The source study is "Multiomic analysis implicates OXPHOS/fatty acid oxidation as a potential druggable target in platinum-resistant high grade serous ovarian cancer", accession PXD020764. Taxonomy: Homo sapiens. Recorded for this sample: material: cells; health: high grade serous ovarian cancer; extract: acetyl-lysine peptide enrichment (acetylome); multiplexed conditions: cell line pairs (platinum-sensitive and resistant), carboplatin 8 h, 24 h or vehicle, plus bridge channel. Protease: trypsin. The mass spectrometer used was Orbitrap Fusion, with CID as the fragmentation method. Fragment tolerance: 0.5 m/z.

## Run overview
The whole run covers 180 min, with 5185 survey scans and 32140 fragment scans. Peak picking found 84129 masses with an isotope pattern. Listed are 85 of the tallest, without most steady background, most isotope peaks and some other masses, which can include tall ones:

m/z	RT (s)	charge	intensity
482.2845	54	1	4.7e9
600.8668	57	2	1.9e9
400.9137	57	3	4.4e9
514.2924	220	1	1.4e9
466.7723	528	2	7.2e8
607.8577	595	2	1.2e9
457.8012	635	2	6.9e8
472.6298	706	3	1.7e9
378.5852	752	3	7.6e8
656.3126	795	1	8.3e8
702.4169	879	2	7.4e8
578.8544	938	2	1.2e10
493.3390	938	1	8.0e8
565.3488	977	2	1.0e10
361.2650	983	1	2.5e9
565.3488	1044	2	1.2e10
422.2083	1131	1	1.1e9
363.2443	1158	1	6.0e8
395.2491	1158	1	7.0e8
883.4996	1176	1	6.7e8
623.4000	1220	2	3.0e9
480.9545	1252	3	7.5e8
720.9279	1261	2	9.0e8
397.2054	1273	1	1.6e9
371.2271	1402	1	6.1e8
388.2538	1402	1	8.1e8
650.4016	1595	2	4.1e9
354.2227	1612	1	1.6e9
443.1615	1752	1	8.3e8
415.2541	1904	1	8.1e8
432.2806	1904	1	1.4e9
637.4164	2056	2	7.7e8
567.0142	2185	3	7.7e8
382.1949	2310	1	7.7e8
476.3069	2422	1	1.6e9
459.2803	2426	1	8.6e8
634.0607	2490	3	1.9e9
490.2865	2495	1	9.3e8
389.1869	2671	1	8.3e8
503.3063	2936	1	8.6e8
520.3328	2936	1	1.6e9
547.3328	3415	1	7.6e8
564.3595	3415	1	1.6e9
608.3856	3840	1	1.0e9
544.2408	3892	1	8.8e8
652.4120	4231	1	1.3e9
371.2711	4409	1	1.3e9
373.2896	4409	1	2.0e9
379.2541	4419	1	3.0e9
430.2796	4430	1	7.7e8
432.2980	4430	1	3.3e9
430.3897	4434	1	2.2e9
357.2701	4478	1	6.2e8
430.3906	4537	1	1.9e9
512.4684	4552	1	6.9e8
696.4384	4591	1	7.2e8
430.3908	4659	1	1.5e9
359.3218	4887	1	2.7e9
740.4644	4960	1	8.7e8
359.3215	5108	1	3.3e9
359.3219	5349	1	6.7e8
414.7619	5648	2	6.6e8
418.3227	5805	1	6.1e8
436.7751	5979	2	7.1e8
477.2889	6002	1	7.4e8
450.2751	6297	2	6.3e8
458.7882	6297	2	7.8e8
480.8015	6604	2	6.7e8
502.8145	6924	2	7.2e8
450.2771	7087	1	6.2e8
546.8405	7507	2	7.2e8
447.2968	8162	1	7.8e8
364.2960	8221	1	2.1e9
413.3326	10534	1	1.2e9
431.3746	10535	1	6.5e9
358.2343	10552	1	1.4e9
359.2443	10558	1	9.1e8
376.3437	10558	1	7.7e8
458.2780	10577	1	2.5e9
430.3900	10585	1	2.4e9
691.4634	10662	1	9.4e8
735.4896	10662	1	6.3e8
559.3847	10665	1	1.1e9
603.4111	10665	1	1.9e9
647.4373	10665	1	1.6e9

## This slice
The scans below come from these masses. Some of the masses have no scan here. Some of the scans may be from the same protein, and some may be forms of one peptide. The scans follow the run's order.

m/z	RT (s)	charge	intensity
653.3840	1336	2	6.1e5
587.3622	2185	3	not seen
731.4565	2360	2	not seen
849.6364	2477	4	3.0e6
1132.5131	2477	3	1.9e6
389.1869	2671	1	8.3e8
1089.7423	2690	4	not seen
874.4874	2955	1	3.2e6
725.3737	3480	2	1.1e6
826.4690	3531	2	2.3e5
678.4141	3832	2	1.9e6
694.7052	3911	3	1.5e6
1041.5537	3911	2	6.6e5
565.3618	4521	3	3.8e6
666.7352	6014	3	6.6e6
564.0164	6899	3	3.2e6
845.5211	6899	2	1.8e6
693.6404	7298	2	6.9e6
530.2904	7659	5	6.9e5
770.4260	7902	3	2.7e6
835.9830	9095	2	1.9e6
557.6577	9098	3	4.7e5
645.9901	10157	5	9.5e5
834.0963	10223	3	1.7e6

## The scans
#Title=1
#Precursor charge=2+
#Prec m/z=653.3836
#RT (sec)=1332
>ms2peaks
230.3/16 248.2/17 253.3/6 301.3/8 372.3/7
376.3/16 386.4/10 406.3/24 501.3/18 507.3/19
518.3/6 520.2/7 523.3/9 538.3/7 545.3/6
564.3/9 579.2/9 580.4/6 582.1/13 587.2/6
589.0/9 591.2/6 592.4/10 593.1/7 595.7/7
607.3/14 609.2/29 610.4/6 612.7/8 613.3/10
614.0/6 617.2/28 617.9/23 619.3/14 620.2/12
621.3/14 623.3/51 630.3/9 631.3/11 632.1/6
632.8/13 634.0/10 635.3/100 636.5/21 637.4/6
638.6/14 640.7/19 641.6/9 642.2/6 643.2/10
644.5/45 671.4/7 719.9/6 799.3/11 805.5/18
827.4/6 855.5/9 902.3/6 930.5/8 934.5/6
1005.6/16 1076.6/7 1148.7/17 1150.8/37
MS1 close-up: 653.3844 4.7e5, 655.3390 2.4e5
Fragment matches:
* 376.3 = y1 +K[TMT6plex]
* 507.3 = y2 +M
* 635.3 = y3 +Q
* 805.5 = y4 +K[Acetyl]
* 934.5 = y5 +E
* 1005.6 = y6 +A
* 301.3 = b1 +[TMT6plex]-A
* 372.3 = b2 +A
* 501.3 = b3 +E
* 671.4 = b4 +K[Acetyl]
* 799.3 = b5 +Q
* 930.5 = b6 +M
* 644.5 = parent-18(2+)
* 636.5 = y3+i
Peptide: [TMT6plex]-AAEK[Acetyl]QMK[TMT6plex] (secure)

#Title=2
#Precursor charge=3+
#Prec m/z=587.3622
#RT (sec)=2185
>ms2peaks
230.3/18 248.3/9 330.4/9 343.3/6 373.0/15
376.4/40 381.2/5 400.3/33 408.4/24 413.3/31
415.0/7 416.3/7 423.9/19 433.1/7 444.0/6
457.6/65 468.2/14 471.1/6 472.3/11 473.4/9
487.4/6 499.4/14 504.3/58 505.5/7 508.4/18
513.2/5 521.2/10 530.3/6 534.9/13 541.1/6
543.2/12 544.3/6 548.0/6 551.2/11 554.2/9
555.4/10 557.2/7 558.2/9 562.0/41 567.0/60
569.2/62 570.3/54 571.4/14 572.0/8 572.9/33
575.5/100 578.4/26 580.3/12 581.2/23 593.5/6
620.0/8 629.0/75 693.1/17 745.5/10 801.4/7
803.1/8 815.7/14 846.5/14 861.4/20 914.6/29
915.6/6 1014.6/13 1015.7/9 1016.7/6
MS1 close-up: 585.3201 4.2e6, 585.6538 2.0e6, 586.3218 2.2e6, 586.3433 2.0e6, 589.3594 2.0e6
Fragment matches:
* 376.4 = y1 +K[TMT6plex]
* 846.5 = y3 +K[TMT6plex]L
* 423.9 = y3(2+)
* 572.9 = y6(2+) +QAV
* 487.4 = b2 +[TMT6plex]-C[Carbamidomethyl]P
* 373.0 = b4(2+) +EQ
* 815.7 = b5 +A
* 408.4 = b5(2+)
* 914.6 = b6 +V
* 693.1 = b8(2+) +K[TMT6plex]L
* 915.6 = b6+i
Peptide: [TMT6plex]-C[Carbamidomethyl]PEQAVK[TMT6plex]LK[TMT6plex] (favoured)

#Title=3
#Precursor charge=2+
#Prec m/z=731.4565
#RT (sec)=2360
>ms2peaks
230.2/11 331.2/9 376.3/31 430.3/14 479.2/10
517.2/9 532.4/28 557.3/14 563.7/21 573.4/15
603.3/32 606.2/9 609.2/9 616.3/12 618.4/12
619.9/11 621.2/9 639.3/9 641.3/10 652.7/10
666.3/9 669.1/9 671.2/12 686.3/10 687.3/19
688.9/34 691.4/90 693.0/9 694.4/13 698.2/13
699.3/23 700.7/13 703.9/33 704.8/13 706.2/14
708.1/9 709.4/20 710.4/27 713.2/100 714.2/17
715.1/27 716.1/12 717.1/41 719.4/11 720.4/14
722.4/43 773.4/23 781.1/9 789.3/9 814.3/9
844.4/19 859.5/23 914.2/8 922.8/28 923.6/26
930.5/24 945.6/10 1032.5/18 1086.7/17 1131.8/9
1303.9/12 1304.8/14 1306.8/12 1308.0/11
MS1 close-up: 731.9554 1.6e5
Fragment matches:
* 376.3 = y1 +K[TMT6plex]
* 532.4 = y3 +GV
* 603.3 = y4 +A
* 773.4 = y5 +K[Acetyl]
* 844.4 = y6 +A
* 945.6 = y7 +T
* 1032.5 = y8 +S
* 1131.8 = y9 +V
* 331.2 = b1 +[TMT6plex]-T
* 430.3 = b2 +V
* 517.2 = b3 +S
* 618.4 = b4 +T
* 859.5 = b6 +AK[Acetyl]
* 930.5 = b7 +A
* 1086.7 = b9 +GV
* 671.2 = b5-18
* 722.4 = parent-18(2+)
Peptide: [TMT6plex]-TVSTAK[Acetyl]AGVK[TMT6plex] (secure)

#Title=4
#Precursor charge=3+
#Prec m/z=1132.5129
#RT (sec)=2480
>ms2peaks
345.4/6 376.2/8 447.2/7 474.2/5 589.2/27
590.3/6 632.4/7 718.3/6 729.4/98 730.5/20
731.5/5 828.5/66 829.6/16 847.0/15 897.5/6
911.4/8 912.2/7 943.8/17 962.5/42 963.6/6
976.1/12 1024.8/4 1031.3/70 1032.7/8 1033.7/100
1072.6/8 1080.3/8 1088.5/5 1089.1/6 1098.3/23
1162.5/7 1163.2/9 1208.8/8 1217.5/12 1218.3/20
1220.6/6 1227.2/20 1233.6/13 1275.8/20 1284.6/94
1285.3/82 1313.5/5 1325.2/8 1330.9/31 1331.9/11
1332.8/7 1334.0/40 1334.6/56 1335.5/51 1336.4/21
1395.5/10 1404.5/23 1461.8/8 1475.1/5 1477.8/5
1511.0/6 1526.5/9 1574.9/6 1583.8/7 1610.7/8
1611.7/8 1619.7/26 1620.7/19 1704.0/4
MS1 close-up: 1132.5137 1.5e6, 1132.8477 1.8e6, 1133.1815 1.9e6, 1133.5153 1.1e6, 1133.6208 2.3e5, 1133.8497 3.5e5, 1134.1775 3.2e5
Fragment matches:
* 376.2 = y1 +K[TMT6plex]
* 447.2 = y2 +A
* 632.4 = y4 +GQ
* 729.4 = y5 +P
* 828.5 = y6 +V
* 943.8 = y7 +D
* 1072.6 = y8 +E
* 1330.9 = y10 +EE
* 1574.9 = y12 +ED
* 1031.3 = y14(2+) +K[TMT6plex]E
* 1088.5 = y15(2+) +D
* 1217.5 = y17(2+) +EE
* 1404.5 = y20(2+) +EED
* 1461.8 = y21(2+) +D
* 1526.5 = y22(2+) +E
* 345.4 = b1 +[TMT6plex]-D
* 474.2 = b2 +E
* 589.2 = b3 +D
* 718.3 = b4 +E
* 962.5 = b6 +ED
* 1220.6 = b8 +EE
* 847.0 = b10(2+) +DK[TMT6plex]
* 911.4 = b11(2+) +E
* 976.1 = b12(2+) +E
* 1033.7 = b13(2+) +D
* 1098.3 = b14(2+) +E
* 1162.5 = b15(2+) +E
* 1227.2 = b16(2+) +E
* 1284.6 = b17(2+) +D
* 1334.0 = b18(2+) +V
* 1475.1 = b21(2+) +PGQ
* 1208.8 = y17-18(2+)
* 1325.2 = b18-18(2+)
* 1395.5 = y20-18(2+) or y20-17(2+)
* 590.3 = b3+i
* 730.5 = y5+i
* 829.6 = y6+i
* 963.6 = b6+i
* 1331.9 = y10+i
Peptide: [TMT6plex]-DEDEEDEEDK[TMT6plex]EEDEEEDVPGQAK[TMT6plex] (secure)

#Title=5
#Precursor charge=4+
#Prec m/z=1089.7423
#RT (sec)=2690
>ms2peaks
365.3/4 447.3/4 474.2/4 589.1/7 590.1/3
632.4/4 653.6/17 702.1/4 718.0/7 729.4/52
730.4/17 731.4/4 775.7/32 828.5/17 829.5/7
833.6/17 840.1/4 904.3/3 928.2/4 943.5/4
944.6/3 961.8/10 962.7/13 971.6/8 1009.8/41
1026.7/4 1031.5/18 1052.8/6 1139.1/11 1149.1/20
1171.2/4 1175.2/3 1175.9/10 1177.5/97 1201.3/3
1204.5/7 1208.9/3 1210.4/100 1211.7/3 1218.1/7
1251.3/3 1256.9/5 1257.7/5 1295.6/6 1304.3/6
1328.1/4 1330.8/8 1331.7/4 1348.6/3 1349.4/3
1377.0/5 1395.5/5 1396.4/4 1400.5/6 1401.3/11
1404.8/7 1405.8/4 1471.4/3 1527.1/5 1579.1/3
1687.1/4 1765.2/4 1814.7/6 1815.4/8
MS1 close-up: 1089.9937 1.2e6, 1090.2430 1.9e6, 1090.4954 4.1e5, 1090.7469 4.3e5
Relative to scan 4, this peptide measures about 960.42 Da heavier. Shared peaks include scan 4's y2, y4, y5, y6, y7, y10 and y14(2+).
Fragment matches:
* 447.3 = y2 +AK[TMT6plex]
* 632.4 = y4 +GQ
* 729.4 = y5 +P
* 365.3 = y5(2+)
* 828.5 = y6 +V
* 943.5 = y7 +D
* 1330.8 = y10 +EEE
* 1031.5 = y14(2+)
* 474.2 = b2 +[TMT6plex]-ED
* 589.1 = b3 +D
* 833.6 = b5 +ED
* 653.6 = b7(2+) +K[TMT6plex]D
* 718.0 = b8(2+) +E
* 775.7 = b9(2+) +D
* 961.8 = b12(2+) +EED
* 971.6 = b18(3+)
* 1009.8 = b19(3+) +D
* 590.1 = b3+i
* 730.4 = y5+i
* 829.5 = y6+i
* 1331.7 = y10+i
Peptide: [TMT6plex]-EDDEDK[TMT6plex]DEDEEDEEDK[TMT6plex]EEDEEEDVPGQAK[TMT6plex] (secure)

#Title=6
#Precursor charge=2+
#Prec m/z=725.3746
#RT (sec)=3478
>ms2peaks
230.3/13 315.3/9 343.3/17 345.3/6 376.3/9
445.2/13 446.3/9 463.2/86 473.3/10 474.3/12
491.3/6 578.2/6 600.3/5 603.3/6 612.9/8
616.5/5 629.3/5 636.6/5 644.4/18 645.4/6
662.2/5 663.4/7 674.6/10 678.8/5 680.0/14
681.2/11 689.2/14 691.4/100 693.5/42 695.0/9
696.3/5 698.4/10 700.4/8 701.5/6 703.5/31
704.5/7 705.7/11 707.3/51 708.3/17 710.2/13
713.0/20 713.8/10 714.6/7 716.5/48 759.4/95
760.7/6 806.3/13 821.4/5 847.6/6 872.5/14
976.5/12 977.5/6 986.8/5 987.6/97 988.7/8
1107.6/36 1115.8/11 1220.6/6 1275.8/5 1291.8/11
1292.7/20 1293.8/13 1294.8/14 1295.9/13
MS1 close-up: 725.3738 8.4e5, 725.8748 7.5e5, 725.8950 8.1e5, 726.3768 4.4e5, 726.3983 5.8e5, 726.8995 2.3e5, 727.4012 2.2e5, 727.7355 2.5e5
Fragment matches:
* 463.2 = y3 +QC[Carbamidomethyl]R
* 578.2 = y4 +D
* 691.4 = y5 +L
* 806.3 = y6 +D
* 976.5 = y7 +K[Acetyl]
* 1107.6 = y8 +M
* 343.3 = b1 +[TMT6plex]-I
* 474.3 = b2 +M
* 644.4 = b3 +K[Acetyl]
* 759.4 = b4 +D
* 872.5 = b5 +L
* 987.6 = b6 +D
* 1275.8 = b8 +QC[Carbamidomethyl]
* 445.2 = y3-18
* 315.3 = a1
* 616.5 = a3
* 716.5 = parent-18(2+)
* 645.4 = b3+i
* 977.5 = y7+i
* 988.7 = b6+i
Peptide: [TMT6plex]-IMK[Acetyl]DLDQC[Carbamidomethyl]R (secure)

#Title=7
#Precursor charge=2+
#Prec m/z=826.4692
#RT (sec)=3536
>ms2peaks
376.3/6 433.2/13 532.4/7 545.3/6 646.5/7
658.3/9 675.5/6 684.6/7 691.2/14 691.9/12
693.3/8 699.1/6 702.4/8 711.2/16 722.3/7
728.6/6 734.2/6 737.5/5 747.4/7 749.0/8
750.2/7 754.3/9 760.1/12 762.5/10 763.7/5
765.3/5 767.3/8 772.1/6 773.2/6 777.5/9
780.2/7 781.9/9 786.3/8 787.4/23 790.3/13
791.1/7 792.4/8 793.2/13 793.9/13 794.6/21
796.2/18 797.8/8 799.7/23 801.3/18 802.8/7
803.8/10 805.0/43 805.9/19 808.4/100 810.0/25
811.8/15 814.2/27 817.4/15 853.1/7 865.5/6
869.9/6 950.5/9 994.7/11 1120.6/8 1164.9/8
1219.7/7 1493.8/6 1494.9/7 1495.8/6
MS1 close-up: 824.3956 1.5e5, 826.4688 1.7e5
Fragment matches:
* 376.3 = y1 +K[TMT6plex]
* 433.2 = y2 +G
* 532.4 = y3 +V
* 702.4 = y4 +K[Acetyl]
* 865.5 = y5 +Y
* 994.7 = y6 +E
* 1164.9 = y8 +GI
* 545.3 = b3 +[TMT6plex]-EEG
* 658.3 = b4 +I
* 787.4 = b5 +E
* 950.5 = b6 +Y
* 1120.6 = b7 +K[Acetyl]
* 1219.7 = b8 +V
* 684.6 = y4-18
* 817.4 = parent-18(2+)
Peptide: [TMT6plex]-EEGIEYK[Acetyl]VGK[TMT6plex] (probable)

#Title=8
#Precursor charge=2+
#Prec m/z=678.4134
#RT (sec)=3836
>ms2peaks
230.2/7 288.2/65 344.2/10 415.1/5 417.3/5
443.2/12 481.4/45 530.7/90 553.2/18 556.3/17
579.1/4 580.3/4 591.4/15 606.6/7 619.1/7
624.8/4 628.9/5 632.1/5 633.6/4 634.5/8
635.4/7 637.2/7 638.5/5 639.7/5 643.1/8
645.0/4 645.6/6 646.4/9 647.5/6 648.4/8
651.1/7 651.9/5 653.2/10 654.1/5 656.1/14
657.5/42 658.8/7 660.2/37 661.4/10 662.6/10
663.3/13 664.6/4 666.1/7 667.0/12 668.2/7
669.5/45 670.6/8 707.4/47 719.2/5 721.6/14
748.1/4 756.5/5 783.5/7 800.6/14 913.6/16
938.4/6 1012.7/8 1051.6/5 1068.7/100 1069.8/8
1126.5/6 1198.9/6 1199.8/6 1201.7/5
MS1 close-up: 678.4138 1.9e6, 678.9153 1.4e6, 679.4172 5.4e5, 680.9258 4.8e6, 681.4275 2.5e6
Fragment matches:
* 288.2 = y2 +IR
* 800.6 = y6
* 913.6 = y7 +L
* 1012.7 = y8 +V
* 344.2 = b1 +[TMT6plex]-N
* 443.2 = b2 +V
* 1068.7 = b7
* 591.4 = b8(2+) +I
* 1051.6 = b7-17
* 556.3 = b3 or y4-17
* 1069.8 = b7+i
Peptide: [TMT6plex]-NVLINK[Acetyl]DIR (secure)

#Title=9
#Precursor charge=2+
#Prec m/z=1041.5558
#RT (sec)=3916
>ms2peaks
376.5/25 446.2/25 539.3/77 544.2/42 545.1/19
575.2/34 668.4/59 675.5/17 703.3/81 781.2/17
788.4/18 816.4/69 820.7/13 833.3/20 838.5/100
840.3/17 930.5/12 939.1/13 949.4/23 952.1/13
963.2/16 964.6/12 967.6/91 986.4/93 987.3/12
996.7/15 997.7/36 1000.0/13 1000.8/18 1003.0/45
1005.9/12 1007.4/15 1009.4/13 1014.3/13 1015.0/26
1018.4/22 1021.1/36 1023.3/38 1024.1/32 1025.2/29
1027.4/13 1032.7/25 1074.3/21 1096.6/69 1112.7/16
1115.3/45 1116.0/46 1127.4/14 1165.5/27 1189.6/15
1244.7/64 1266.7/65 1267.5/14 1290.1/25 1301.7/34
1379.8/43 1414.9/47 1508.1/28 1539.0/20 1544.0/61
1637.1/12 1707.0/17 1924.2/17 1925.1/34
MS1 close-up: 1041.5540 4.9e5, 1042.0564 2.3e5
Fragment matches:
* 376.5 = y1 +K[TMT6plex]
* 539.3 = y2 +Y
* 668.4 = y3 +E
* 838.5 = y5 +GI
* 967.6 = y6 +E
* 1096.6 = y7 +E
* 1266.7 = y8 +K[Acetyl]
* 1379.8 = y9 +L
* 1508.1 = y10 +Q
* 1637.1 = y11 +E
* 446.2 = b2 +[TMT6plex]-SE
* 575.2 = b3 +E
* 703.3 = b4 +Q
* 816.4 = b5 +L
* 986.4 = b6 +K[Acetyl]
* 1244.7 = b8 +EE
* 1301.7 = b9 +G
* 1414.9 = b10 +I
* 1544.0 = b11 +E
* 1707.0 = b12 +Y
* 675.5 = a4
* 788.4 = a5
* 1032.7 = parent-18(2+)
* 987.3 = b6+i
* 1267.5 = y8+i
Peptide: [TMT6plex]-SEEQLK[Acetyl]EEGIEYK[TMT6plex] (secure)

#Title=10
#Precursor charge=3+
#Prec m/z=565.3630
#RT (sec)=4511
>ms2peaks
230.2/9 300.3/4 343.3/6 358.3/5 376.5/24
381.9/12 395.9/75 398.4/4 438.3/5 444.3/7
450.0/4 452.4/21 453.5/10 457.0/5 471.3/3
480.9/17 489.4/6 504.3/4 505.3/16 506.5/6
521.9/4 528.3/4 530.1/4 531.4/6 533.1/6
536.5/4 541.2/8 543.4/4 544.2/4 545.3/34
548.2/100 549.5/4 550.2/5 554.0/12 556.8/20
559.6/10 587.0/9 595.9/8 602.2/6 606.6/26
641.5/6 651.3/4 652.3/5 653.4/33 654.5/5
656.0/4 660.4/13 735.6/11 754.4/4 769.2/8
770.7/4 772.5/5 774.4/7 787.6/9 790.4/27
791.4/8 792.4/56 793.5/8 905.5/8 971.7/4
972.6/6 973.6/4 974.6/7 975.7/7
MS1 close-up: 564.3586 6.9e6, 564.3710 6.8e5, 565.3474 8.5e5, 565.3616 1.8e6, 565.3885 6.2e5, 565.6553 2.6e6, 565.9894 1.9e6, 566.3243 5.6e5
Fragment matches: -
Peptide: unidentified

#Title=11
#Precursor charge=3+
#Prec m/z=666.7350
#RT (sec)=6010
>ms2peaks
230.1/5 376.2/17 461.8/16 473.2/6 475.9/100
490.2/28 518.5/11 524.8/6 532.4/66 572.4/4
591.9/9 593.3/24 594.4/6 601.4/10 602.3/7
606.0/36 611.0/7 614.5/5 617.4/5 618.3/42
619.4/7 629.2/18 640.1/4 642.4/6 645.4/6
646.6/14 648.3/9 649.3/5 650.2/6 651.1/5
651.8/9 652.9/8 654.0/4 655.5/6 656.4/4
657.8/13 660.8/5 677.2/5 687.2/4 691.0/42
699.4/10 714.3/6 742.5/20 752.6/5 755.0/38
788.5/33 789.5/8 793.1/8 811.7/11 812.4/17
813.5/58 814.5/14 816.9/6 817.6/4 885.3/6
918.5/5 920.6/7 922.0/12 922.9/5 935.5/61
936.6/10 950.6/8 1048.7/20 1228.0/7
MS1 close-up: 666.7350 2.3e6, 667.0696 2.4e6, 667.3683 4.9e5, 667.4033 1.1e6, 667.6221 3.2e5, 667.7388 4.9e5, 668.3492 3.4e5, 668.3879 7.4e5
Fragment matches:
* 376.2 = y1 +K[TMT6plex]
* 490.2 = y2 +N
* 618.3 = y3 +Q
* 788.5 = y4 +K[Acetyl]
* 935.5 = y5 +F
* 1048.7 = y6 +L
* 524.8 = y6(2+)
* 593.3 = y7(2+) +H
* 793.1 = y12(2+)
* 572.4 = b4
* 813.5 = b7 +GIA
* 950.6 = b8 +H
* 475.9 = b8(2+)
* 532.4 = b9(2+) +L
* 606.0 = b10(2+) +F
* 691.0 = b11(2+) +K[Acetyl]
* 755.0 = b12(2+) +Q
* 812.4 = b13(2+) +N
* 473.2 = y2-17
* 918.5 = y5-17
* 601.4 = y3-17 or a5
* 629.2 = b5 or y8(2+)
* 742.5 = b6 or y11(2+)
* 619.4 = y3+i
* 789.5 = y4+i
* 814.5 = b7+i
* 936.6 = y5+i
Peptide: [TMT6plex]-ALTGGIAHLFK[Acetyl]QNK[TMT6plex] (secure)

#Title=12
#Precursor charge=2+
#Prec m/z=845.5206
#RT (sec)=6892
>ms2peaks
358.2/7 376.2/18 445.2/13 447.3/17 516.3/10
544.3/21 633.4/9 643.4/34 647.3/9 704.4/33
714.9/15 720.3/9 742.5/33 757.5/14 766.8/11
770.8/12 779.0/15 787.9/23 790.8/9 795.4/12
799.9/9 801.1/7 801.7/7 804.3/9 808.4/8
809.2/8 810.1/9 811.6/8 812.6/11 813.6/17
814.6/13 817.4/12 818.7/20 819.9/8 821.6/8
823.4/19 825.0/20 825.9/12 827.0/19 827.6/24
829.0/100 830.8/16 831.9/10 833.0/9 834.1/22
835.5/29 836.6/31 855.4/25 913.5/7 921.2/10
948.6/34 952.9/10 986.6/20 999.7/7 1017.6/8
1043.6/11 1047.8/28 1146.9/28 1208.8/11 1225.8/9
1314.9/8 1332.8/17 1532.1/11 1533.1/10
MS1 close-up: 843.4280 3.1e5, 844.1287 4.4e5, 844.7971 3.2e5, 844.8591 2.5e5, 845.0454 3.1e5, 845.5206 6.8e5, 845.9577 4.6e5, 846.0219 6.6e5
Fragment matches:
* 376.2 = y1 +K[TMT6plex]
* 447.3 = y2 +A
* 647.3 = y4 +SL
* 704.4 = y5 +G
* 835.5 = y6 +M
* 948.6 = y7 +L
* 1047.8 = y8 +V
* 1332.8 = y11 +SVV
* 445.2 = b2 +[TMT6plex]-QS
* 544.3 = b3 +V
* 643.4 = b4 +V
* 742.5 = b5 +V
* 986.6 = b7 +LM
* 1043.6 = b8 +G
* 516.3 = a3
* 836.6 = parent-18(2+)
Peptide: [TMT6plex]-QSVVVLMGSLAK[TMT6plex] (secure)

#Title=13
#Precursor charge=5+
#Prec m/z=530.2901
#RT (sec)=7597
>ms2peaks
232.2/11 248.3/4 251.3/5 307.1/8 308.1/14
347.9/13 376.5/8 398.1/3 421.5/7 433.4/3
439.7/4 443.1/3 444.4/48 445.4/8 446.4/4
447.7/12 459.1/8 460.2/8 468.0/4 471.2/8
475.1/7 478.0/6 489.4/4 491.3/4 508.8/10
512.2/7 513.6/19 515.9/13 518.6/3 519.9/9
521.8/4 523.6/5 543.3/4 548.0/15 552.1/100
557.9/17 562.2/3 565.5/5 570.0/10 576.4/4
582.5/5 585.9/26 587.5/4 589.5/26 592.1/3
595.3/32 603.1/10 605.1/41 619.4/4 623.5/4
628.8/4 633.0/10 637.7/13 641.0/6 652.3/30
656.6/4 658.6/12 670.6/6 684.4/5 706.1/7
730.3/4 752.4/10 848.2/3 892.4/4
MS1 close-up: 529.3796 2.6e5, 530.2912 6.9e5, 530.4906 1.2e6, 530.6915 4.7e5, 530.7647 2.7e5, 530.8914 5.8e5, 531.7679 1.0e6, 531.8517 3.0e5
Fragment matches:
* 232.2 = y2 +GR
* 460.2 = y4 +LD
* 752.4 = y6 +YE
* 637.7 = y11(2+)
* 603.1 = y16(3+)
* 652.3 = y17(3+) +F
* 444.4 = b2 +[TMT6plex]-VD
* 347.9 = b4(2+) +LH
* 513.6 = b7(2+) +FIA
* 570.0 = b8(2+) +L
* 595.3 = b14(3+)
* 633.0 = b15(3+) +L
* 445.4 = b2+i
Peptide: [TMT6plex]-VDLHFIALVHVDGHLYELDGR (secure)

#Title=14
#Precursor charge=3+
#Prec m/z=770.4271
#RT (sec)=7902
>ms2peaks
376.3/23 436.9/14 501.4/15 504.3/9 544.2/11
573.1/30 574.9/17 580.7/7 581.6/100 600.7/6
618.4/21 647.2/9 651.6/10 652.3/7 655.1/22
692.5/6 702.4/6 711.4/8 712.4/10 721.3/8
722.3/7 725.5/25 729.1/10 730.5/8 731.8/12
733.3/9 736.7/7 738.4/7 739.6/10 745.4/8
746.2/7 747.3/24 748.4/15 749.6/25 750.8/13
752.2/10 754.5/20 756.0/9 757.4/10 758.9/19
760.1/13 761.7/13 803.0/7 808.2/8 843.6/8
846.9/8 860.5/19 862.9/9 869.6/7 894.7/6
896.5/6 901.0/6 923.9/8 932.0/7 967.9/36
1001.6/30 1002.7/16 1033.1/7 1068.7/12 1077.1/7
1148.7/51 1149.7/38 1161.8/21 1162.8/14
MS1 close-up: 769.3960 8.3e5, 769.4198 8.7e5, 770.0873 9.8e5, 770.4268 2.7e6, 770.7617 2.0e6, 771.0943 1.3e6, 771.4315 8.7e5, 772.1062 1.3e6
Fragment matches:
* 376.3 = y1 +K[TMT6plex]
* 618.4 = y3 +NQ
* 747.3 = y4 +E
* 860.5 = y5 +L
* 1161.8 = y8 +PGF
* 581.6 = y8(2+)
* 655.1 = y9(2+) +F
* 702.4 = b4
* 436.9 = b5(2+) +K[Acetyl]
* 1001.6 = b6 +E
* 501.4 = b6(2+)
* 1148.7 = b7 +F
* 574.9 = b7(2+)
* 725.5 = b10(2+) +PGF
* 846.9 = b12(2+) +LE
* 967.9 = b14(2+) +NQ
* 843.6 = y5-17
* 504.3 = y2 or y6(2+)
* 748.4 = y4+i
* 1002.7 = b6+i
* 1149.7 = b7+i
* 1162.8 = y8+i
Peptide: [TMT6plex]-VLMEK[Acetyl]EFPGFLENQK[TMT6plex] (secure)

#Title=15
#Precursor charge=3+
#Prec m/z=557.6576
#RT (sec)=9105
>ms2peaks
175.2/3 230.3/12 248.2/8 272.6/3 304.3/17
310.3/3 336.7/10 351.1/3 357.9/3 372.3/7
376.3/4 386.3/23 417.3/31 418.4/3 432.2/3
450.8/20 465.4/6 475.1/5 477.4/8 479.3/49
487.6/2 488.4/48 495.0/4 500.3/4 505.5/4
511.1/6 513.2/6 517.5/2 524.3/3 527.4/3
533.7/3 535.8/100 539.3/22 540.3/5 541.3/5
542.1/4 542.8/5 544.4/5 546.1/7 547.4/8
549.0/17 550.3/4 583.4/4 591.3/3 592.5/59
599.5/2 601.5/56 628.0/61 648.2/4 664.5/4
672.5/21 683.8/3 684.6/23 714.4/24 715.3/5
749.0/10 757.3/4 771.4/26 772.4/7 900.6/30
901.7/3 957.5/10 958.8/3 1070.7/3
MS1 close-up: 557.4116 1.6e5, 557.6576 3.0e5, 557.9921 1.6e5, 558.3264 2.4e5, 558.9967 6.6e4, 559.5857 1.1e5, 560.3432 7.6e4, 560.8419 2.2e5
Fragment matches:
* 175.2 = y1 +R
* 304.3 = y2 +E
* 417.3 = y3 +L
* 488.4 = y4 +A
* 601.5 = y5 +L
* 714.4 = y6 +L
* 357.9 = y6(2+)
* 900.6 = y7 +W
* 450.8 = y7(2+)
* 500.3 = y8(2+) +V
* 544.4 = b2 +[TMT6plex]-WQ
* 672.5 = b3 +Q
* 336.7 = b3(2+)
* 771.4 = b4 +V
* 386.3 = b4(2+)
* 957.5 = b5 +W
* 479.3 = b5(2+)
* 1070.7 = b6 +L
* 535.8 = b6(2+)
* 592.5 = b7(2+) +L
* 628.0 = b8(2+) +A
* 684.6 = b9(2+) +L
* 749.0 = b10(2+) +E
* 418.4 = y3+i
* 715.3 = y6+i
* 772.4 = b4+i
* 901.7 = y7+i
Peptide: [TMT6plex]-WQQVWLLALER (secure)

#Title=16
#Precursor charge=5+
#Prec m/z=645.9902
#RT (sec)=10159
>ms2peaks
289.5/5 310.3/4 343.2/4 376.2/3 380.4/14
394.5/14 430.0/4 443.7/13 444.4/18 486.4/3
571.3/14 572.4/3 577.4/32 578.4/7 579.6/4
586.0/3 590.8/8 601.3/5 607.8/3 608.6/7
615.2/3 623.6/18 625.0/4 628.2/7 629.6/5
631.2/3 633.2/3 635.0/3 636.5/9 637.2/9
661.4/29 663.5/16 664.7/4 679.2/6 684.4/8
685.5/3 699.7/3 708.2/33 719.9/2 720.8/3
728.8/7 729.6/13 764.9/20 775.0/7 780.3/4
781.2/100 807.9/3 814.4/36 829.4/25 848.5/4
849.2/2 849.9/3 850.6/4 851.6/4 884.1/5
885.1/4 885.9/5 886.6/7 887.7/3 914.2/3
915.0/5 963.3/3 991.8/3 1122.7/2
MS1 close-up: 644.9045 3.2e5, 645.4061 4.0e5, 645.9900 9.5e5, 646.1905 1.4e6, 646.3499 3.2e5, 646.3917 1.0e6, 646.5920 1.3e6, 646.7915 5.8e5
Fragment matches:
* 571.3 = y5
* 684.4 = y6 +L
* 708.2 = y12(2+)
* 764.9 = y13(2+) +L
* 829.4 = y14(2+) +E
* 914.2 = y16(2+) +GL
* 661.4 = y18(3+) +GP
* 781.2 = y21(3+) +PFD
* 343.2 = b1 +[TMT6plex]-I
* 577.4 = b3 +PH
* 394.5 = b5(2+) +PL
* 886.6 = b6 +V
* 443.7 = b6(2+)
* 623.6 = b9(2+) +PFD
* 572.4 = y5+i
* 578.4 = b3+i
* 685.5 = y6+i
* 887.7 = b6+i
Peptide: [TMT6plex]-IPHPLVPFDGPGLELHRPNLLLGLIIR (secure)

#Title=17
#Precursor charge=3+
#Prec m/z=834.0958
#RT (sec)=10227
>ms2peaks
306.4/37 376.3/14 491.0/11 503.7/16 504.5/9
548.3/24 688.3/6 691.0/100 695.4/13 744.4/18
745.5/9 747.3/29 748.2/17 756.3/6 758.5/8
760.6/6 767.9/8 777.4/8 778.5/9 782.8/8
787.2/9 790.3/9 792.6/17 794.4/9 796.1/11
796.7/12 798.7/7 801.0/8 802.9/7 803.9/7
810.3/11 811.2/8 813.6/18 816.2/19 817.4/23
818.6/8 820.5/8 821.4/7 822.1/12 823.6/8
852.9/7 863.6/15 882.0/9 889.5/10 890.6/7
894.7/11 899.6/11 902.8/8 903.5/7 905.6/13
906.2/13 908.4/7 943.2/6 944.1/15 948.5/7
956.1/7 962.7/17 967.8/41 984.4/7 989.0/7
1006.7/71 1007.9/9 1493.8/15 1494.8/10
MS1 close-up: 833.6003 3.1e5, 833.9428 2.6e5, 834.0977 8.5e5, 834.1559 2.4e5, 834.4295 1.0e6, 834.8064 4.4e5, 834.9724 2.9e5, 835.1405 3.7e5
Fragment matches:
* 376.3 = y1 +K[TMT6plex]
* 548.3 = y3 +GD
* 695.4 = y4 +F
* 1006.7 = y7 +PIT
* 691.0 = b9(2+)
* 1493.8 = b10 +L
* 747.3 = b10(2+)
* 796.1 = b11(2+) +P
* 778.5 = y5-18
* 967.8 = b14-18(2+) or y14(2+)
* 1494.8 = b10+i
Peptide: [TMT6plex]-DGYIM[Oxidation]MFNYLPITFGDK[TMT6plex] via the M+1 peak (uncertain); else [TMT6plex]-DGYIMM[Oxidation]FNYLPITFGDK[TMT6plex] via the M+1 peak (uncertain)
Positional isomers that this scan does not fully resolve.

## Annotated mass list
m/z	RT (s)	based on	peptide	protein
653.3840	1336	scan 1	[TMT6plex]-AAEK[Acetyl]QMK[TMT6plex]	CALR
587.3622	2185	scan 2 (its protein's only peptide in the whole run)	[TMT6plex]-C[Carbamidomethyl]PEQAVK[TMT6plex]LK[TMT6plex] (uncertain)	FAM161A, if the peptide is right (rests on one peptide)
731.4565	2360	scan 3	[TMT6plex]-TVSTAK[Acetyl]AGVK[TMT6plex]	PHF3
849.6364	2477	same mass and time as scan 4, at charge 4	[TMT6plex]-DEDEEDEEDK[TMT6plex]EEDEEEDVPGQAK[TMT6plex]	CALR
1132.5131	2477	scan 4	[TMT6plex]-DEDEEDEEDK[TMT6plex]EEDEEEDVPGQAK[TMT6plex]	CALR
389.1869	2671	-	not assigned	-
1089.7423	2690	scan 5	[TMT6plex]-EDDEDK[TMT6plex]DEDEEDEEDK[TMT6plex]EEDEEEDVPGQAK[TMT6plex]	CALR
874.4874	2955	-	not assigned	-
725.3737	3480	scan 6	[TMT6plex]-IMK[Acetyl]DLDQC[Carbamidomethyl]R	S100A10
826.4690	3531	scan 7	[TMT6plex]-EEGIEYK[Acetyl]VGK[TMT6plex]	DLD
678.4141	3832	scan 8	[TMT6plex]-NVLINK[Acetyl]DIR	CALR
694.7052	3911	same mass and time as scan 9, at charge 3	[TMT6plex]-SEEQLK[Acetyl]EEGIEYK[TMT6plex]	DLD
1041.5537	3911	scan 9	[TMT6plex]-SEEQLK[Acetyl]EEGIEYK[TMT6plex]	DLD
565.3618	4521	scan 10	not assigned	-
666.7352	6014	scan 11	[TMT6plex]-ALTGGIAHLFK[Acetyl]QNK[TMT6plex]	DLD
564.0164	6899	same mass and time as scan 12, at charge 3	[TMT6plex]-QSVVVLMGSLAK[TMT6plex]	GCN1
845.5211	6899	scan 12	[TMT6plex]-QSVVVLMGSLAK[TMT6plex]	GCN1
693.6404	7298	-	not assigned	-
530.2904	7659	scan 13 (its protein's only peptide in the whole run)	[TMT6plex]-VDLHFIALVHVDGHLYELDGR	UCHL3 (rests on one peptide)
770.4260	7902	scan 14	[TMT6plex]-VLMEK[Acetyl]EFPGFLENQK[TMT6plex]	S100A10
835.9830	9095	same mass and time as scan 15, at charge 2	[TMT6plex]-WQQVWLLALER	MACF1 (or a close relative)
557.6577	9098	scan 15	[TMT6plex]-WQQVWLLALER	MACF1 (or a close relative)
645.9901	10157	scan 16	[TMT6plex]-IPHPLVPFDGPGLELHRPNLLLGLIIR	PHF3
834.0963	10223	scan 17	[TMT6plex]-DGYIM[Oxidation]MFNYLPITFGDK[TMT6plex] via the M+1 peak (site uncertain)	GCN1

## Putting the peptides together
- Scans 1, 4, 5 and 8: 4 peptides of Calreticulin (CALR, P27797). These scans cover residues 154-162, 352-358 and 386-414 of its 417 residues.
- Scans 3 and 16: 2 peptides of PHD finger protein 3 (PHF3, Q92576). These scans cover residues 165-174 and 1322-1348 of its 2039 residues.
- Scans 6 and 14: 2 peptides of Protein S100-A10 (S100A10, P60903). These scans cover residues 33-47 and 55-63 of its 97 residues.
- Scans 7, 9 and 11: 3 peptides of Dihydrolipoyl dehydrogenase, mitochondrial (DLD, P09622). These scans cover residues 133-146 and 405-420 of its 509 residues.
- Scans 12 and 17: 2 peptides of Stalled ribosome sensor GCN1 (GCN1, Q92616). These scans cover residues 1317-1328 and 1754-1770 of its 2671 residues.